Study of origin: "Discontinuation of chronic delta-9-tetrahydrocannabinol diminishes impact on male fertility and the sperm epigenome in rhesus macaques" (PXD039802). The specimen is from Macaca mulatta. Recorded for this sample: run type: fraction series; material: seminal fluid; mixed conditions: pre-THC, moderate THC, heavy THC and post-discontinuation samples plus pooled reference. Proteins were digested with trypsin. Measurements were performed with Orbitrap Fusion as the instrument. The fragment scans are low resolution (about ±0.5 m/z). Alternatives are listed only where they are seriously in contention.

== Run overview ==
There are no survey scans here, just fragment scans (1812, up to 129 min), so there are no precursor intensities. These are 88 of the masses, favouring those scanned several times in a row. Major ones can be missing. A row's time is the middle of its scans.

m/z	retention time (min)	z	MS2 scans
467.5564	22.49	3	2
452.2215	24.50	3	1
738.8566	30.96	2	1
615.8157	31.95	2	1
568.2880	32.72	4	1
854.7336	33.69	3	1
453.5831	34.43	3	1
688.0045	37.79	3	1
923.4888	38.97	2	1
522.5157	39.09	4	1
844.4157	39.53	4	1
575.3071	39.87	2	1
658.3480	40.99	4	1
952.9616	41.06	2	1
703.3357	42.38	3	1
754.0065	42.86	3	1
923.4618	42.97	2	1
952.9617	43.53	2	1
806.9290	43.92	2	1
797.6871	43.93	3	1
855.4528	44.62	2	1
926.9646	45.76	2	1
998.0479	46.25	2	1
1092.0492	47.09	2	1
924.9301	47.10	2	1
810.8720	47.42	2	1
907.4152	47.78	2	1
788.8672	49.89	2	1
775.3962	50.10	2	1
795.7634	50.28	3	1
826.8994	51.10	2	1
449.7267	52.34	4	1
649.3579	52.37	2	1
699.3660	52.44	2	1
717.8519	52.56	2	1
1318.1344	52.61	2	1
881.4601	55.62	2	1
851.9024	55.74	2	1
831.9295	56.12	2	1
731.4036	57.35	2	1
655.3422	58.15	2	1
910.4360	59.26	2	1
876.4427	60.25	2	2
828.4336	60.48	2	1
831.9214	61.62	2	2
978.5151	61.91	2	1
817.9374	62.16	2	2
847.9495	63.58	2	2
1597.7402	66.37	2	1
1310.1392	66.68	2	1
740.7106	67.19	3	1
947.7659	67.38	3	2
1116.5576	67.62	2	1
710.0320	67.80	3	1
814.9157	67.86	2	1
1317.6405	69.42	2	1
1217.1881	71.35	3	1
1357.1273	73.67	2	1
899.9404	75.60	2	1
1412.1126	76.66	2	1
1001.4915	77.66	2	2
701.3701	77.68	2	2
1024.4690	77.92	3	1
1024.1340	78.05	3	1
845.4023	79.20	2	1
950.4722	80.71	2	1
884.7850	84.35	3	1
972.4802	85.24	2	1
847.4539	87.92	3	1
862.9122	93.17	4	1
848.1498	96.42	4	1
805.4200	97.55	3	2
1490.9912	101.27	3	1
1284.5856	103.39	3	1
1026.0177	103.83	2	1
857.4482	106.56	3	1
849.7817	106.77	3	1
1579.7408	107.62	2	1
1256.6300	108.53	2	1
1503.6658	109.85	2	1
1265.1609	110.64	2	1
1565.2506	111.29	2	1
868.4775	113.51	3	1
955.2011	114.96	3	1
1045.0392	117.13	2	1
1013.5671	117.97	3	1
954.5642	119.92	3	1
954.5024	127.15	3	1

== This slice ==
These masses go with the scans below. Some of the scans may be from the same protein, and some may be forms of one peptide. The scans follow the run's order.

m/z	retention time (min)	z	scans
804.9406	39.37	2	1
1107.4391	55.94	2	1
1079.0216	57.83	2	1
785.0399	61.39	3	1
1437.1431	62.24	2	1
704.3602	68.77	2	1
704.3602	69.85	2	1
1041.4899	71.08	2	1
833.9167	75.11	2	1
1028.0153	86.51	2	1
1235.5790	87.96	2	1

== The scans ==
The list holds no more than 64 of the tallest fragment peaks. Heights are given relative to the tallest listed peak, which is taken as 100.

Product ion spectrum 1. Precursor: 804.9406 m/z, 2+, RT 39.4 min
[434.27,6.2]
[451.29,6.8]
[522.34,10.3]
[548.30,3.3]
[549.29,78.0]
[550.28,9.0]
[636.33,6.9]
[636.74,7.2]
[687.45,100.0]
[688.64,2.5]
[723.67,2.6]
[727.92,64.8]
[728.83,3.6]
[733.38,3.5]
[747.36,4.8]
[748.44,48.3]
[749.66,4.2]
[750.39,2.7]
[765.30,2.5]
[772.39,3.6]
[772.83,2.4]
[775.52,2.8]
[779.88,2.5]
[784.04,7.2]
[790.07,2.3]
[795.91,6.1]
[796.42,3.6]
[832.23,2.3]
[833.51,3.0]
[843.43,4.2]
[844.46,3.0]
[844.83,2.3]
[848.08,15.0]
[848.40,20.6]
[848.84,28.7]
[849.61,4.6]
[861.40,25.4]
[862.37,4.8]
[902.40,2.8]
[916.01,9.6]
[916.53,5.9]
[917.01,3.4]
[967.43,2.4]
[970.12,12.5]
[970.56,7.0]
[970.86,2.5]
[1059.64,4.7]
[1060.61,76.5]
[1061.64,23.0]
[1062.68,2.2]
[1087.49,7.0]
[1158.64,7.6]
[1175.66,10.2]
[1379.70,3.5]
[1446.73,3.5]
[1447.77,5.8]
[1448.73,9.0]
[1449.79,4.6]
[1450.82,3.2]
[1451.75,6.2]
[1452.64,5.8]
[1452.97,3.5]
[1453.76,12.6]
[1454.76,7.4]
Peaks accounted for: y(1) at 451.29; y(2) at 522.34; y(4) at 748.44; y(7) at 1060.61; y(8) at 1175.66; b(2) at 549.29; b(4) at 733.38; b(5) at 861.40; b(7) at 1087.49; b(5)-H2O at 843.43; precursor-H2O(2+) at 795.91; b(2) M+1 at 550.28; b(5) M+1 at 862.37; y(7) M+1 at 1061.64
Ranked matches: {"[TMTpro]-EDPSQPEAK[TMTpro]": "very strong, 99%"}

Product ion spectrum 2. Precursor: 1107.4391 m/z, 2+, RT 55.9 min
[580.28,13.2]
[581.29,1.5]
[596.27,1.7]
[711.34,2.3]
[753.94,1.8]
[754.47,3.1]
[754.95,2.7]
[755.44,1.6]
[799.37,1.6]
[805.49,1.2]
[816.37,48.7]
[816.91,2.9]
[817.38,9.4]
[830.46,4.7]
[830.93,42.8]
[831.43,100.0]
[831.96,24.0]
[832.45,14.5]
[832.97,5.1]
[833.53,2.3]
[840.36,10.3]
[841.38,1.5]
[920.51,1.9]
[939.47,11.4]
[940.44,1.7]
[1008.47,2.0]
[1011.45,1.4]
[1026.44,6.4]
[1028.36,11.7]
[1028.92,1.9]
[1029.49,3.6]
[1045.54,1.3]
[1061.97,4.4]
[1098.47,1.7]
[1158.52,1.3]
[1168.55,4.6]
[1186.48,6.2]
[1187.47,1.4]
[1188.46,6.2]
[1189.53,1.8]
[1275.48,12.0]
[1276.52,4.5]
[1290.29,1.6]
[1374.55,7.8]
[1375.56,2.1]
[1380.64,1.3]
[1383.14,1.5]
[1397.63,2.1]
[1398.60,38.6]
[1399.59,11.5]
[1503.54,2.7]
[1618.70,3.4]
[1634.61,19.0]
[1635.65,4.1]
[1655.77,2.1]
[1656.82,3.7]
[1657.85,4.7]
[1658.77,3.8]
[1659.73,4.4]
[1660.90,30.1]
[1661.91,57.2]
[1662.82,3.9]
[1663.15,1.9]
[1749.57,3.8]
Peaks accounted for: y(4) at 596.27; y(6) at 816.37; y(8) at 1028.36; y(9) at 1188.46; y(10) at 1275.48; y(11) at 1374.55; y(12) at 1503.54; y(13) at 1634.61; y(14) at 1749.57; b(2) at 580.28; b(3) at 711.34; b(4) at 840.36; b(5) at 939.47; b(6) at 1026.44; b(7) at 1186.48; b(9) at 1398.60; b(11) at 1618.70; b(6)-H2O at 1008.47; b(7)-H2O at 1168.55; b(2) M+1 at 581.29; b(4) M+1 at 841.38; b(5) M+1 at 940.44; b(7) M+1 at 1187.47; y(9) M+1 at 1189.53; y(10) M+1 at 1276.52; y(11) M+1 at 1375.56; b(9) M+1 at 1399.59; y(13) M+1 at 1635.65
Ranked matches: {"[TMTpro]-C[Carbamidomethyl]DMEVSC[Carbamidomethyl]PDGYTC[Carbamidomethyl]C[Carbamidomethyl]R": "very strong, 99%"}

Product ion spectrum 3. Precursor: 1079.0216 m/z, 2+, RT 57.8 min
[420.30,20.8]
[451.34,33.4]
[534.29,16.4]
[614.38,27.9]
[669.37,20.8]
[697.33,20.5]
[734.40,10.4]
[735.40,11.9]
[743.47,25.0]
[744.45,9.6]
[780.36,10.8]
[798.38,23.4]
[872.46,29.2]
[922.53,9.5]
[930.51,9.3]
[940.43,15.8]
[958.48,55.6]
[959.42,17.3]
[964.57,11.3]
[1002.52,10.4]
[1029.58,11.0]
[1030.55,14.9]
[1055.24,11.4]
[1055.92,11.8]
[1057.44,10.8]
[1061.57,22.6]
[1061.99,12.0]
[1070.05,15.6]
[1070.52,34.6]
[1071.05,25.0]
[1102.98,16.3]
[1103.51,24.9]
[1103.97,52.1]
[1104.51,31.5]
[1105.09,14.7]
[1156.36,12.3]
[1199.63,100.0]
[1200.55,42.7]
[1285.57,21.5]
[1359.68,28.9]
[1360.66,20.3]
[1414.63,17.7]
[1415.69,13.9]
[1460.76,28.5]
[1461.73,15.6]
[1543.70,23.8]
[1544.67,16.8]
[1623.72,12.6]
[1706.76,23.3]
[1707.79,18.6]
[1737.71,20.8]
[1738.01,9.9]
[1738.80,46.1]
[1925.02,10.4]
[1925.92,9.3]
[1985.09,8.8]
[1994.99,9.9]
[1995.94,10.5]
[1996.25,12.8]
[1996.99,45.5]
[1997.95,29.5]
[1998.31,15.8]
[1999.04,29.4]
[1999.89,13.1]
Peaks accounted for: y(1) at 451.34; y(2) at 614.38; y(3) at 743.47; y(4) at 872.46; y(7) at 1199.63; y(8) at 1359.68; y(9) at 1460.76; y(10) at 1623.72; y(11) at 1737.71; b(1) at 420.30; b(2) at 534.29; b(3) at 697.33; b(4) at 798.38; b(5) at 958.48; b(8) at 1285.57; b(9) at 1414.63; b(10) at 1543.70; b(11) at 1706.76; b(4)-H2O at 780.36; b(5)-H2O at 940.43; a(3) at 669.37; a(5) at 930.51; precursor-H2O(2+) at 1070.05; y(3) M+1 at 744.45; b(5) M+1 at 959.42; y(7) M+1 at 1200.55; y(8) M+1 at 1360.66; b(9) M+1 at 1415.69; y(9) M+1 at 1461.73; b(10) M+1 at 1544.67; b(11) M+1 at 1707.79
Ranked matches: {"[TMTpro]-DNYTC[Carbamidomethyl]PTEEEYK[TMTpro]": "very strong, 99%"}

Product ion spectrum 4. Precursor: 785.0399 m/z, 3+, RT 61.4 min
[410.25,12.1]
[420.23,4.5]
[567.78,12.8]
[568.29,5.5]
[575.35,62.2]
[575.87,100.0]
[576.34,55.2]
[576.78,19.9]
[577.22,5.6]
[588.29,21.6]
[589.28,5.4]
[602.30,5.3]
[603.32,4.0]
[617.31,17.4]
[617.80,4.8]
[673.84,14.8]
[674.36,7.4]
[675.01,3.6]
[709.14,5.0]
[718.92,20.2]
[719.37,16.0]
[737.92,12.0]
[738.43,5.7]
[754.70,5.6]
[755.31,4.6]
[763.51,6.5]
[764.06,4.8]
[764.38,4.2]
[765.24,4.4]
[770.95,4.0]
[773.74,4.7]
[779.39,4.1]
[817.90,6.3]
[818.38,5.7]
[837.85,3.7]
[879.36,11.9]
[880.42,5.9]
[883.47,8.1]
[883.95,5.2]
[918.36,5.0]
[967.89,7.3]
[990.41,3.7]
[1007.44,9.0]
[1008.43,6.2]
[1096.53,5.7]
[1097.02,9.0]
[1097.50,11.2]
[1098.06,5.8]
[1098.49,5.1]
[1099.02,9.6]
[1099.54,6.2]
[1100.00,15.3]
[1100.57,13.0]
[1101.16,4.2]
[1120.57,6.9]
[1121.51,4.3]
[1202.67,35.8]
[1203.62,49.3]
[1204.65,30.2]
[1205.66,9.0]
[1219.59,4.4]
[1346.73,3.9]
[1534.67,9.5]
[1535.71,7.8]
Peaks accounted for: y(5) at 588.29; y(6) at 719.37; y(7) at 879.36; y(8) at 1007.44; y(9) at 1120.57; y(10) at 1219.59; y(13) at 1534.67; b(1) at 420.23; b(4)(2+) at 410.25; b(7)(2+) at 567.78; b(8)(2+) at 617.31; b(9) at 1346.73; b(9)(2+) at 673.84; b(10)(2+) at 737.92; b(11)(2+) at 817.90; b(12)(2+) at 883.47; y(8)-NH3 at 990.41; y(5) M+1 at 589.28; y(8) M+1 at 1008.43; y(9) M+1 at 1121.51; y(13) M+1 at 1535.71
Ranked matches: {"[TMTpro]-DRQDGEEVLQC[Carbamidomethyl]MPVC[Carbamidomethyl]GR": "very strong, 99%"}

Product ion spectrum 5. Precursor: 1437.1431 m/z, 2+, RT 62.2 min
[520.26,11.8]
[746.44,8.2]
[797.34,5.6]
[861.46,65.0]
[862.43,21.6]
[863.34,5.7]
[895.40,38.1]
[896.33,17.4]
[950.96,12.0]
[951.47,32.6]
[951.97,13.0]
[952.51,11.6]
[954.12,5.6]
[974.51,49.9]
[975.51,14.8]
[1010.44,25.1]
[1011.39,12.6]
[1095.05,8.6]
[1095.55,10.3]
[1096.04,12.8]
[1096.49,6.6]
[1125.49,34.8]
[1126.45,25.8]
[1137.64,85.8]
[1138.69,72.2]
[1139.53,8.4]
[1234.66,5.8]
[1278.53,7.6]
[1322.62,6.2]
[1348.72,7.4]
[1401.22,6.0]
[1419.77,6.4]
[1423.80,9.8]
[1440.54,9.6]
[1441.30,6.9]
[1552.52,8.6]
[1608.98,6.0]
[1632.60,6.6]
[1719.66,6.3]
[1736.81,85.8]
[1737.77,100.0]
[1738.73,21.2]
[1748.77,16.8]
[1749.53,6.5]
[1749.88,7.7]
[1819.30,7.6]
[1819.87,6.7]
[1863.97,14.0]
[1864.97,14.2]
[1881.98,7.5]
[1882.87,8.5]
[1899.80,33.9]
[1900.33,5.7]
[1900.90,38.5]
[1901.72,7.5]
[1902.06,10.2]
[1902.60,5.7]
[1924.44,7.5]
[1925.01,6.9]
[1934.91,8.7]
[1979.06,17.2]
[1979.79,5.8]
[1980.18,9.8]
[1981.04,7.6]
Peaks accounted for: y(9) at 895.40; y(10) at 1010.44; y(11) at 1125.49; y(15) at 1552.52; y(17) at 1736.81; y(18) at 1899.80; b(2) at 520.26; b(4) at 746.44; b(5) at 861.46; b(6) at 974.51; b(7) at 1137.64; b(8) at 1234.66; b(13) at 1748.77; b(14) at 1863.97; b(15) at 1979.06; y(17)-NH3 at 1719.66; b(5) M+1 at 862.43; y(9) M+1 at 896.33; b(6) M+1 at 975.51; y(10) M+1 at 1011.39; y(11) M+1 at 1126.45; b(7) M+1 at 1138.69; y(17) M+1 at 1737.77; b(14) M+1 at 1864.97
Ranked matches: {"[TMTpro]-TNPEDIYPSNPTDDDVSSGSSSER": "strong, 90%"}

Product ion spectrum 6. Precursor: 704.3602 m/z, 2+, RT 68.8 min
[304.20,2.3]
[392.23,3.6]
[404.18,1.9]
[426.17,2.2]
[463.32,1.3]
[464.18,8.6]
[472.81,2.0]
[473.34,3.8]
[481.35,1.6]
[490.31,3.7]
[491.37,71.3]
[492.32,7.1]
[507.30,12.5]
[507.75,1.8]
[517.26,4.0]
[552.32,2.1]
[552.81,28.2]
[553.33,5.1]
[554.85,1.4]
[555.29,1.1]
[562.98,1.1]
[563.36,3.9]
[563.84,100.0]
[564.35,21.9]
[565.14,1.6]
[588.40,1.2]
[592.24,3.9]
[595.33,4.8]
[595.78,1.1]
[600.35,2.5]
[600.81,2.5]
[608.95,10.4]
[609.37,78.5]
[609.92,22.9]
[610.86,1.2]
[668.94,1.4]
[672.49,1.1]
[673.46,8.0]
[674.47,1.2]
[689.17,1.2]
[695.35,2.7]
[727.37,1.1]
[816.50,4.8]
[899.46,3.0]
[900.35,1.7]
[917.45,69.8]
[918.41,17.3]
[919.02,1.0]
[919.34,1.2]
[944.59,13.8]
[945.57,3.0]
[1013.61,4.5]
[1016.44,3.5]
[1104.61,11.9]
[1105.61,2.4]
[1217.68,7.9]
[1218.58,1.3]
Peaks accounted for: y(3) at 304.20; y(4) at 464.18; y(5) at 592.24; y(8) at 917.45; y(9) at 1016.44; b(1) at 392.23; b(2) at 491.37; b(5) at 816.50; b(6) at 944.59; b(7) at 1104.61; b(8) at 1217.68; y(8)-H2O at 899.46; b(2)-H2O at 473.34; a(4) at 673.46; precursor-H2O(2+) at 695.35; b(2) M+1 at 492.32; y(8) M+1 at 918.41; b(6) M+1 at 945.57; b(7) M+1 at 1105.61; b(8) M+1 at 1218.58
Ranked matches: {"[TMTpro]-SVPIDQC[Carbamidomethyl]IDG": "very strong, 99%"}

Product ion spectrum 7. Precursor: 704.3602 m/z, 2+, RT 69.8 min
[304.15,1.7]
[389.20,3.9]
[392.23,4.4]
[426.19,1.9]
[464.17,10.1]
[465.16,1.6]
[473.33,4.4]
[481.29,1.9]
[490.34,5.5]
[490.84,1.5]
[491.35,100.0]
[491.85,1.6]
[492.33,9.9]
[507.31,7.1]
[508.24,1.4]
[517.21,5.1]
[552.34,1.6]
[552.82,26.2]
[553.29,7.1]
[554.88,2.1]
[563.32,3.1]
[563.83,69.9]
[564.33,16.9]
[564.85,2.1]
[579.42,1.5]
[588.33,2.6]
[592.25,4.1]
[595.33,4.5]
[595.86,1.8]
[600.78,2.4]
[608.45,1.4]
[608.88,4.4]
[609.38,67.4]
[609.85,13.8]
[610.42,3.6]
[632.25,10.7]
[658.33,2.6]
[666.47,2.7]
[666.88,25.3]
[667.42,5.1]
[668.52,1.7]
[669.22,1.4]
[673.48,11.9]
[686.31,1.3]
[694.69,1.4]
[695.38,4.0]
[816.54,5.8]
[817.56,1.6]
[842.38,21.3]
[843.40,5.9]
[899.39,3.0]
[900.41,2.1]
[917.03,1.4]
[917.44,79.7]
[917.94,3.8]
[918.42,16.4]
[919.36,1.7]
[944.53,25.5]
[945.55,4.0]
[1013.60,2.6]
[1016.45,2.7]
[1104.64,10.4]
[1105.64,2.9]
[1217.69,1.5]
The same precursor as scan 6. Shared peaks include scan 6's b(6), b(7), b(8), y(3), y(4), y(5), y(8) and y(9).
Peaks accounted for: y(3) at 304.15; y(4) at 464.17; y(5) at 592.25; y(8) at 917.44; y(9) at 1016.45; b(1) at 392.23; b(2) at 491.35; b(3) at 588.33; b(5) at 816.54; b(6) at 944.53; b(7) at 1104.64; b(8) at 1217.69; y(8)-H2O at 899.39; b(2)-H2O at 473.33; a(4) at 673.48; precursor-H2O(2+) at 695.38; y(4) M+1 at 465.16; b(5) M+1 at 817.56; b(6) M+1 at 945.55; b(7) M+1 at 1105.64
Ranked matches: {"[TMTpro]-SVPIDQC[Carbamidomethyl]IDG": "very strong, 99%"}

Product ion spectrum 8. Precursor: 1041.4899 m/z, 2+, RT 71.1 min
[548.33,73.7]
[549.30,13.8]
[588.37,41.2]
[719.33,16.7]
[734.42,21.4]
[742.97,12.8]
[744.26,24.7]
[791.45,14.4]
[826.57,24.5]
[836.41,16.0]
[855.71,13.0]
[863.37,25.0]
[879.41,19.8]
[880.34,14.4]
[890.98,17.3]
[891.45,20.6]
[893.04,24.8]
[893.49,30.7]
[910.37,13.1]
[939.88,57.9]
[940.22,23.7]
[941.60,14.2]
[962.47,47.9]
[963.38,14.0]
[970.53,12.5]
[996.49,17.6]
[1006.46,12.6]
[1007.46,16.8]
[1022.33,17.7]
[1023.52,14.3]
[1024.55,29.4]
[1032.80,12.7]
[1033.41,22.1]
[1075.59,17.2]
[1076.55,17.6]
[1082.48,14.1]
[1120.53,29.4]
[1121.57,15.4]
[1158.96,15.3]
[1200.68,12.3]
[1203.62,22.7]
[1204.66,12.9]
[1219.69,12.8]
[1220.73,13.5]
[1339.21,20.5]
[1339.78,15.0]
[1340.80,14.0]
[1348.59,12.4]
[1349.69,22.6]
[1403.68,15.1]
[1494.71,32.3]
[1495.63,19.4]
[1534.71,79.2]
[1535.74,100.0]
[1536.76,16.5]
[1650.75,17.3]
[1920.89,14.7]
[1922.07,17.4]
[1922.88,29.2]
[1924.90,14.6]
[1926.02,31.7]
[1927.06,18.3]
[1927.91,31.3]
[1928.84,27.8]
Compared with scan 4, the neutral mass is about 271.13 Da lighter. Shared peaks include scan 4's y(5), y(6), y(7), y(8), y(9), y(10) and y(13). Moved by the same mass: that scan's b(9) to 1075.59 (b(7) here).
Peaks accounted for: y(5) at 588.37; y(6) at 719.33; y(7) at 879.41; y(8) at 1007.46; y(9) at 1120.53; y(10) at 1219.69; y(11) at 1348.59; y(13) at 1534.71; b(2) at 548.33; b(4) at 734.42; b(5) at 863.37; b(6) at 962.47; b(7) at 1075.59; b(8) at 1203.62; b(10) at 1494.71; precursor-H2O(2+) at 1032.80; b(2) M+1 at 549.30; b(6) M+1 at 963.38; y(9) M+1 at 1121.57; b(8) M+1 at 1204.66; b(10) M+1 at 1495.63
Ranked matches: {"[TMTpro]-QDGEEVLQC[Carbamidomethyl]MPVC[Carbamidomethyl]GR": "very strong, 99%"}

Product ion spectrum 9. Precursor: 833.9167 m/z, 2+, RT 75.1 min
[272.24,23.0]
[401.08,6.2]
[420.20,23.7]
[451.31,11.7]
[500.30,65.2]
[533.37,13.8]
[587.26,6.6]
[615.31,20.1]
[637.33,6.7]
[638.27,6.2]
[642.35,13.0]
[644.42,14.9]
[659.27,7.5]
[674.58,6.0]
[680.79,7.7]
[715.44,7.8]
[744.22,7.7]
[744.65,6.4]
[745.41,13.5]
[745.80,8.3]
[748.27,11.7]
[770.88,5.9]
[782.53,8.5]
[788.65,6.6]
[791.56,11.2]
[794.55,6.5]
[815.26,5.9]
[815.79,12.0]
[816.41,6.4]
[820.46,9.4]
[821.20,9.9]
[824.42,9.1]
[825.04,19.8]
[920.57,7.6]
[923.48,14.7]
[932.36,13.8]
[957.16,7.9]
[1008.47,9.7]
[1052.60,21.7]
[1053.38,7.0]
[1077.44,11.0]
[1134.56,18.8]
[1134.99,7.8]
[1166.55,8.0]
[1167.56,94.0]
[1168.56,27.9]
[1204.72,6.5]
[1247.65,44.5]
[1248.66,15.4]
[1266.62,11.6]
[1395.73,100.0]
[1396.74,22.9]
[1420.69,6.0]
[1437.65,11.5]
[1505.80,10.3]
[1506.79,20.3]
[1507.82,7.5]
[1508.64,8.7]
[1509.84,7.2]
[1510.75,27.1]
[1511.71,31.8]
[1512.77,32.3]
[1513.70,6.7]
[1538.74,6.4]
Peaks accounted for: y(2) at 272.24; y(4) at 500.30; y(5) at 615.31; y(9) at 1077.44; y(10) at 1134.56; y(11) at 1247.65; b(1) at 420.20; b(2) at 533.37; b(5) at 794.55; b(6) at 923.48; b(7) at 1052.60; b(8) at 1167.56; b(9) at 1266.62; b(10) at 1395.73; precursor-H2O(2+) at 825.04; b(8) M+1 at 1168.56; b(10) M+1 at 1396.74
Ranked matches: {"[TMTpro]-DLGGFEEDVEPR": "very strong, 99%"}

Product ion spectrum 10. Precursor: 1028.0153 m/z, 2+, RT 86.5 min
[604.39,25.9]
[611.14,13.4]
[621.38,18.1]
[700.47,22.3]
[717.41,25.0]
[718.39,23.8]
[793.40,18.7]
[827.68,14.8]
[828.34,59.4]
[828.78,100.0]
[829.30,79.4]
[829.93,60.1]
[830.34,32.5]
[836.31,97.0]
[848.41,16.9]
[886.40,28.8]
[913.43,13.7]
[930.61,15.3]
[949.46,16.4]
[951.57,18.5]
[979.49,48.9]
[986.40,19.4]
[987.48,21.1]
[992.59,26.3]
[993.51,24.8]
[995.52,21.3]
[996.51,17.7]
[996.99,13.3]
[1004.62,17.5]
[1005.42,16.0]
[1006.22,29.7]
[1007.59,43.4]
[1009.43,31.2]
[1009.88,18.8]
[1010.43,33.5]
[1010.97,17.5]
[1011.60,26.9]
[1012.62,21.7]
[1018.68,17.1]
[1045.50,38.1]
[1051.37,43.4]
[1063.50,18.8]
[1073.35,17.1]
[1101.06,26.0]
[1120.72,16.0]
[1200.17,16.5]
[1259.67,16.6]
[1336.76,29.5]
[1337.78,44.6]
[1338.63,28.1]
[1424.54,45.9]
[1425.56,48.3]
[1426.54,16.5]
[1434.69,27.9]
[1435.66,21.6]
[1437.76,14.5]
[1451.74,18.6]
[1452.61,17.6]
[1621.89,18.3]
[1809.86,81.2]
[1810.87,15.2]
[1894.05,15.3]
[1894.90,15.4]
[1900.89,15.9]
Peaks accounted for: y(5) at 621.38; y(7) at 793.40; y(9) at 1051.37; y(13) at 1451.74; y(15) at 1621.89; b(3) at 604.39; b(4) at 717.41; b(7) at 1004.62; b(11) at 1434.69; b(14) at 1809.86; b(11) M+1 at 1435.66; y(13) M+1 at 1452.61; b(14) M+1 at 1810.87
Ranked matches: {"[TMTpro]-EGLITADEEGDFIDAR": "strong, 90%"}

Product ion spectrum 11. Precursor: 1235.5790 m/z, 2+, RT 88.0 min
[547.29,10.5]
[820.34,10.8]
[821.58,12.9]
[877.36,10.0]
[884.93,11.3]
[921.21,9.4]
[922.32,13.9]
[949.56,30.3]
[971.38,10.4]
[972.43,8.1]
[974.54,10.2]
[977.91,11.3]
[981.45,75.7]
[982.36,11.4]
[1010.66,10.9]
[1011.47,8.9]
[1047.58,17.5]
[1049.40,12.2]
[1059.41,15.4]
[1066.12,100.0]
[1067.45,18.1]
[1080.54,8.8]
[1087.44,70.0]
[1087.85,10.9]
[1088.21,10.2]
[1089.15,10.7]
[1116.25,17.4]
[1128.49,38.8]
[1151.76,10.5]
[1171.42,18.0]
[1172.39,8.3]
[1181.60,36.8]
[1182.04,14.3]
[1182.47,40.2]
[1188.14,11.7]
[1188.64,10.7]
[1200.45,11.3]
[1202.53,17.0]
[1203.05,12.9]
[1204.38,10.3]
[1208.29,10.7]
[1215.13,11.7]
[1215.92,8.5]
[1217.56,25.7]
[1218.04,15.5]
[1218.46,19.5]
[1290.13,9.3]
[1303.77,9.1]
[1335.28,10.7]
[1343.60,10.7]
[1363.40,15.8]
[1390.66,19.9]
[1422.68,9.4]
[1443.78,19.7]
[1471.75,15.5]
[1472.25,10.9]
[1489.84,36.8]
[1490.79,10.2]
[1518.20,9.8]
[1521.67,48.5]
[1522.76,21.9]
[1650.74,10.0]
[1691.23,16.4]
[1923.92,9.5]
Peaks accounted for: y(7) at 981.45; y(8) at 1080.54; y(12) at 1521.67; y(13) at 1650.74; y(16) at 1923.92; b(2) at 547.29; b(5) at 820.34; b(6) at 949.56; b(9) at 1303.77; b(10) at 1390.66; b(11) at 1489.84; b(11)-H2O at 1471.75; y(7) M+1 at 982.36; b(11) M+1 at 1490.79; y(12) M+1 at 1522.76
Ranked matches: {"[TMTpro]-EIGSEEPQESVPFTC[Carbamidomethyl]DWR": "strong, 85%", "another sequence or form": "very weak, 15%"}

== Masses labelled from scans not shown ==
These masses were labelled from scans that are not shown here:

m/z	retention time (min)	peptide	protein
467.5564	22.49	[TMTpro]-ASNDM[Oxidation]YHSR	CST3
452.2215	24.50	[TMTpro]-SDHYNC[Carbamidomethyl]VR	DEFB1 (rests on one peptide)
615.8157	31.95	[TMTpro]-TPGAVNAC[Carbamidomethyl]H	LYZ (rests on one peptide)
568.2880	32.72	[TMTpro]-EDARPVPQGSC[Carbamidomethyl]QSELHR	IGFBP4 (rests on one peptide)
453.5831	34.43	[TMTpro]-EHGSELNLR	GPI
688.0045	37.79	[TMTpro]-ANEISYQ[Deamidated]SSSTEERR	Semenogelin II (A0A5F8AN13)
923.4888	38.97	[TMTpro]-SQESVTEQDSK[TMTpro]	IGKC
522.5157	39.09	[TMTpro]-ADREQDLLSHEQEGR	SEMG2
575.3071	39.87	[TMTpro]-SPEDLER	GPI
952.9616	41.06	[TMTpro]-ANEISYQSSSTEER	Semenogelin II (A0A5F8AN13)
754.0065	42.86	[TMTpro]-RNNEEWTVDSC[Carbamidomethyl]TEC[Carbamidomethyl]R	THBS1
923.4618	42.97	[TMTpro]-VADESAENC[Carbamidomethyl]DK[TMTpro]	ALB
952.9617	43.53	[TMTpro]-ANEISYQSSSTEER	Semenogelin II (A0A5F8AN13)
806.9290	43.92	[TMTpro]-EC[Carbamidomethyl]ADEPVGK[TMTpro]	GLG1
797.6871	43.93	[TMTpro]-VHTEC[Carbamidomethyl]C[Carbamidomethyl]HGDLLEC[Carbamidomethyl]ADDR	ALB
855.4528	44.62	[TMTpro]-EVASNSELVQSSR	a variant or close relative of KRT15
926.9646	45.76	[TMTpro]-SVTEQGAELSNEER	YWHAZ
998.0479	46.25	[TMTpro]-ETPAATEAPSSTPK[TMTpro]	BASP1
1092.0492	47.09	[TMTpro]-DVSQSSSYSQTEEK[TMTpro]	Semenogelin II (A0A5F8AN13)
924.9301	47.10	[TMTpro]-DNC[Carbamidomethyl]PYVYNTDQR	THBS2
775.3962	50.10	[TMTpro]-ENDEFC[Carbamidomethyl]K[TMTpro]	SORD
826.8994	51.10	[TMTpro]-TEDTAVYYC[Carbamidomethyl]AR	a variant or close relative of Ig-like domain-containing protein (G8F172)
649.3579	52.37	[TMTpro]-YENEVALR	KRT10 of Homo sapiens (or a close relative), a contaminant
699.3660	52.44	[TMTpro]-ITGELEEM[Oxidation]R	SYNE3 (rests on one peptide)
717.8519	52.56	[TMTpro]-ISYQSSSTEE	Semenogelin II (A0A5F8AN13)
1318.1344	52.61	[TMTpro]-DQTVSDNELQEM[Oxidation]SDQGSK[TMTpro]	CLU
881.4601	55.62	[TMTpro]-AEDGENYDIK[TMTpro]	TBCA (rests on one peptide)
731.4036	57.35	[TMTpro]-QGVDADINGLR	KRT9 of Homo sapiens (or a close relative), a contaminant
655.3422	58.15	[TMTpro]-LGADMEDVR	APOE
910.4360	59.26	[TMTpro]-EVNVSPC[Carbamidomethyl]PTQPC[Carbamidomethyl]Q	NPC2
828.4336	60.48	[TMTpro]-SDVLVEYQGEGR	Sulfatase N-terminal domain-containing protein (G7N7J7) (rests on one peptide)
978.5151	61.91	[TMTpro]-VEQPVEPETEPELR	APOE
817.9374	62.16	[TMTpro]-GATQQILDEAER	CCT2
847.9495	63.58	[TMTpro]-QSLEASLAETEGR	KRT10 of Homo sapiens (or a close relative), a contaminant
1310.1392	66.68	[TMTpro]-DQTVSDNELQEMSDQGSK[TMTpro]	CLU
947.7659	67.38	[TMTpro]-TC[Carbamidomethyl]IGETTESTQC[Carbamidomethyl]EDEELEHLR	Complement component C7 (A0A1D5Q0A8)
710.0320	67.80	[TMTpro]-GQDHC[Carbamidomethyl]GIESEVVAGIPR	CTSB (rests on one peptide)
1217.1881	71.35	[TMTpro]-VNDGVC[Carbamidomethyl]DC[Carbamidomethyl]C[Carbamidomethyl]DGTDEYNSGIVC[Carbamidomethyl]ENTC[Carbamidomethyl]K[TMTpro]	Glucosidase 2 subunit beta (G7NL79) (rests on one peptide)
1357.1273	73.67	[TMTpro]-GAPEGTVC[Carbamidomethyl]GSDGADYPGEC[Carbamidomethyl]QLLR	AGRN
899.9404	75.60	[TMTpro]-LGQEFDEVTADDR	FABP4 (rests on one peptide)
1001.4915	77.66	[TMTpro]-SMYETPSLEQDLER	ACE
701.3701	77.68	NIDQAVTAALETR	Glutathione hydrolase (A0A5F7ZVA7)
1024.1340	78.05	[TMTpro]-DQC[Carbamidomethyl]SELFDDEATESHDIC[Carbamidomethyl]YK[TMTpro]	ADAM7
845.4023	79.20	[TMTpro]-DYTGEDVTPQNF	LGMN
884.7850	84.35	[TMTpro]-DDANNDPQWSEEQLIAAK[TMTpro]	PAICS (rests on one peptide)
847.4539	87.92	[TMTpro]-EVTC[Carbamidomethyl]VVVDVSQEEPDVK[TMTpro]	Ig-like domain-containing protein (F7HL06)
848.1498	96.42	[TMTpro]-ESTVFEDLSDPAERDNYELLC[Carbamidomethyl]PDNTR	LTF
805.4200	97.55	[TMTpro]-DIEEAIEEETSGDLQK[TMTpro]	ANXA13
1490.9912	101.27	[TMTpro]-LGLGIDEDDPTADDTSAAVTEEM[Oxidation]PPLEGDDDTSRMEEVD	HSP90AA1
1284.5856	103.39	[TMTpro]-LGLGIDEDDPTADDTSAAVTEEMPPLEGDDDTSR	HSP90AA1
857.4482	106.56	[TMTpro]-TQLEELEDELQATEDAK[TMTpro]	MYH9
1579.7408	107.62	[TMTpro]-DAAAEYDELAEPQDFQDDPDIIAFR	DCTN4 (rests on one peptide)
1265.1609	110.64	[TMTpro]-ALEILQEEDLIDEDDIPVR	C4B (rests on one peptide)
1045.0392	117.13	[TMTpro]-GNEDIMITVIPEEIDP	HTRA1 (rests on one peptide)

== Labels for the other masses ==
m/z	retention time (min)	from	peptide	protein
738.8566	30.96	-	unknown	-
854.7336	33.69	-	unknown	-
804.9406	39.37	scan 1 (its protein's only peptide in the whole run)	[TMTpro]-EDPSQPEAK[TMTpro]	PROM2 (rests on one peptide)
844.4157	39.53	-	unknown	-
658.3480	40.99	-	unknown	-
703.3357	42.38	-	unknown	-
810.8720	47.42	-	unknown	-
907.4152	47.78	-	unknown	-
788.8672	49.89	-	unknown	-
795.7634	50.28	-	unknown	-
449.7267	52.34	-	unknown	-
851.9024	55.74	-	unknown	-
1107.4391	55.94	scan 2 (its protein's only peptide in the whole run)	[TMTpro]-C[Carbamidomethyl]DMEVSC[Carbamidomethyl]PDGYTC[Carbamidomethyl]C[Carbamidomethyl]R	GRN (rests on one peptide)
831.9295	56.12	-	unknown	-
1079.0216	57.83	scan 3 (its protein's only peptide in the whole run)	[TMTpro]-DNYTC[Carbamidomethyl]PTEEEYK[TMTpro]	GGPS1 (rests on one peptide)
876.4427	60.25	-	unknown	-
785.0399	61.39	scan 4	[TMTpro]-DRQDGEEVLQC[Carbamidomethyl]MPVC[Carbamidomethyl]GR	C1RL
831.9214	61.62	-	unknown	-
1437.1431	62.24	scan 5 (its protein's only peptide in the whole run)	[TMTpro]-TNPEDIYPSNPTDDDVSSGSSSER	CD44 (rests on one peptide)
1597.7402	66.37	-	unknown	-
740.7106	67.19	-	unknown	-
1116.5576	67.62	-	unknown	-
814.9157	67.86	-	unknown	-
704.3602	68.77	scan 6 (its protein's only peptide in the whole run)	[TMTpro]-SVPIDQC[Carbamidomethyl]IDG	LCN2 (rests on one peptide)
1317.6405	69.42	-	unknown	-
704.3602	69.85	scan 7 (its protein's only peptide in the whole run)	[TMTpro]-SVPIDQC[Carbamidomethyl]IDG	LCN2 (rests on one peptide)
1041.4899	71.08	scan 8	[TMTpro]-QDGEEVLQC[Carbamidomethyl]MPVC[Carbamidomethyl]GR	C1RL
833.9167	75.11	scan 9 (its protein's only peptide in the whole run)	[TMTpro]-DLGGFEEDVEPR	SDF4 (rests on one peptide)
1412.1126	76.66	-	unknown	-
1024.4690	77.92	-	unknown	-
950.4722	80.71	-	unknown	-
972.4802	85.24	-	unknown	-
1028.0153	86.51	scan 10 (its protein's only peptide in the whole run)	[TMTpro]-EGLITADEEGDFIDAR	SLCO6A1 (rests on one peptide)
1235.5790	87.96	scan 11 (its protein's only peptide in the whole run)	[TMTpro]-EIGSEEPQESVPFTC[Carbamidomethyl]DWR	Cathepsin W (A0A8J8YHW3) (rests on one peptide)
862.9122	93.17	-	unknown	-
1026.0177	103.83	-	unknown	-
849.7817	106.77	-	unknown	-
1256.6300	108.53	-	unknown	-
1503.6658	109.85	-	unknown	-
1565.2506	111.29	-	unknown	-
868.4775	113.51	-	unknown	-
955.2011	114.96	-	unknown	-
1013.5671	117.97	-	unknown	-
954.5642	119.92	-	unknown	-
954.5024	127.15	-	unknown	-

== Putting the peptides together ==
- Scans 4 and 8: 2 peptides of Complement C1r subcomponent-like protein (C1RL, H9EXP2). These scans cover residues 218-234 of its 487 residues.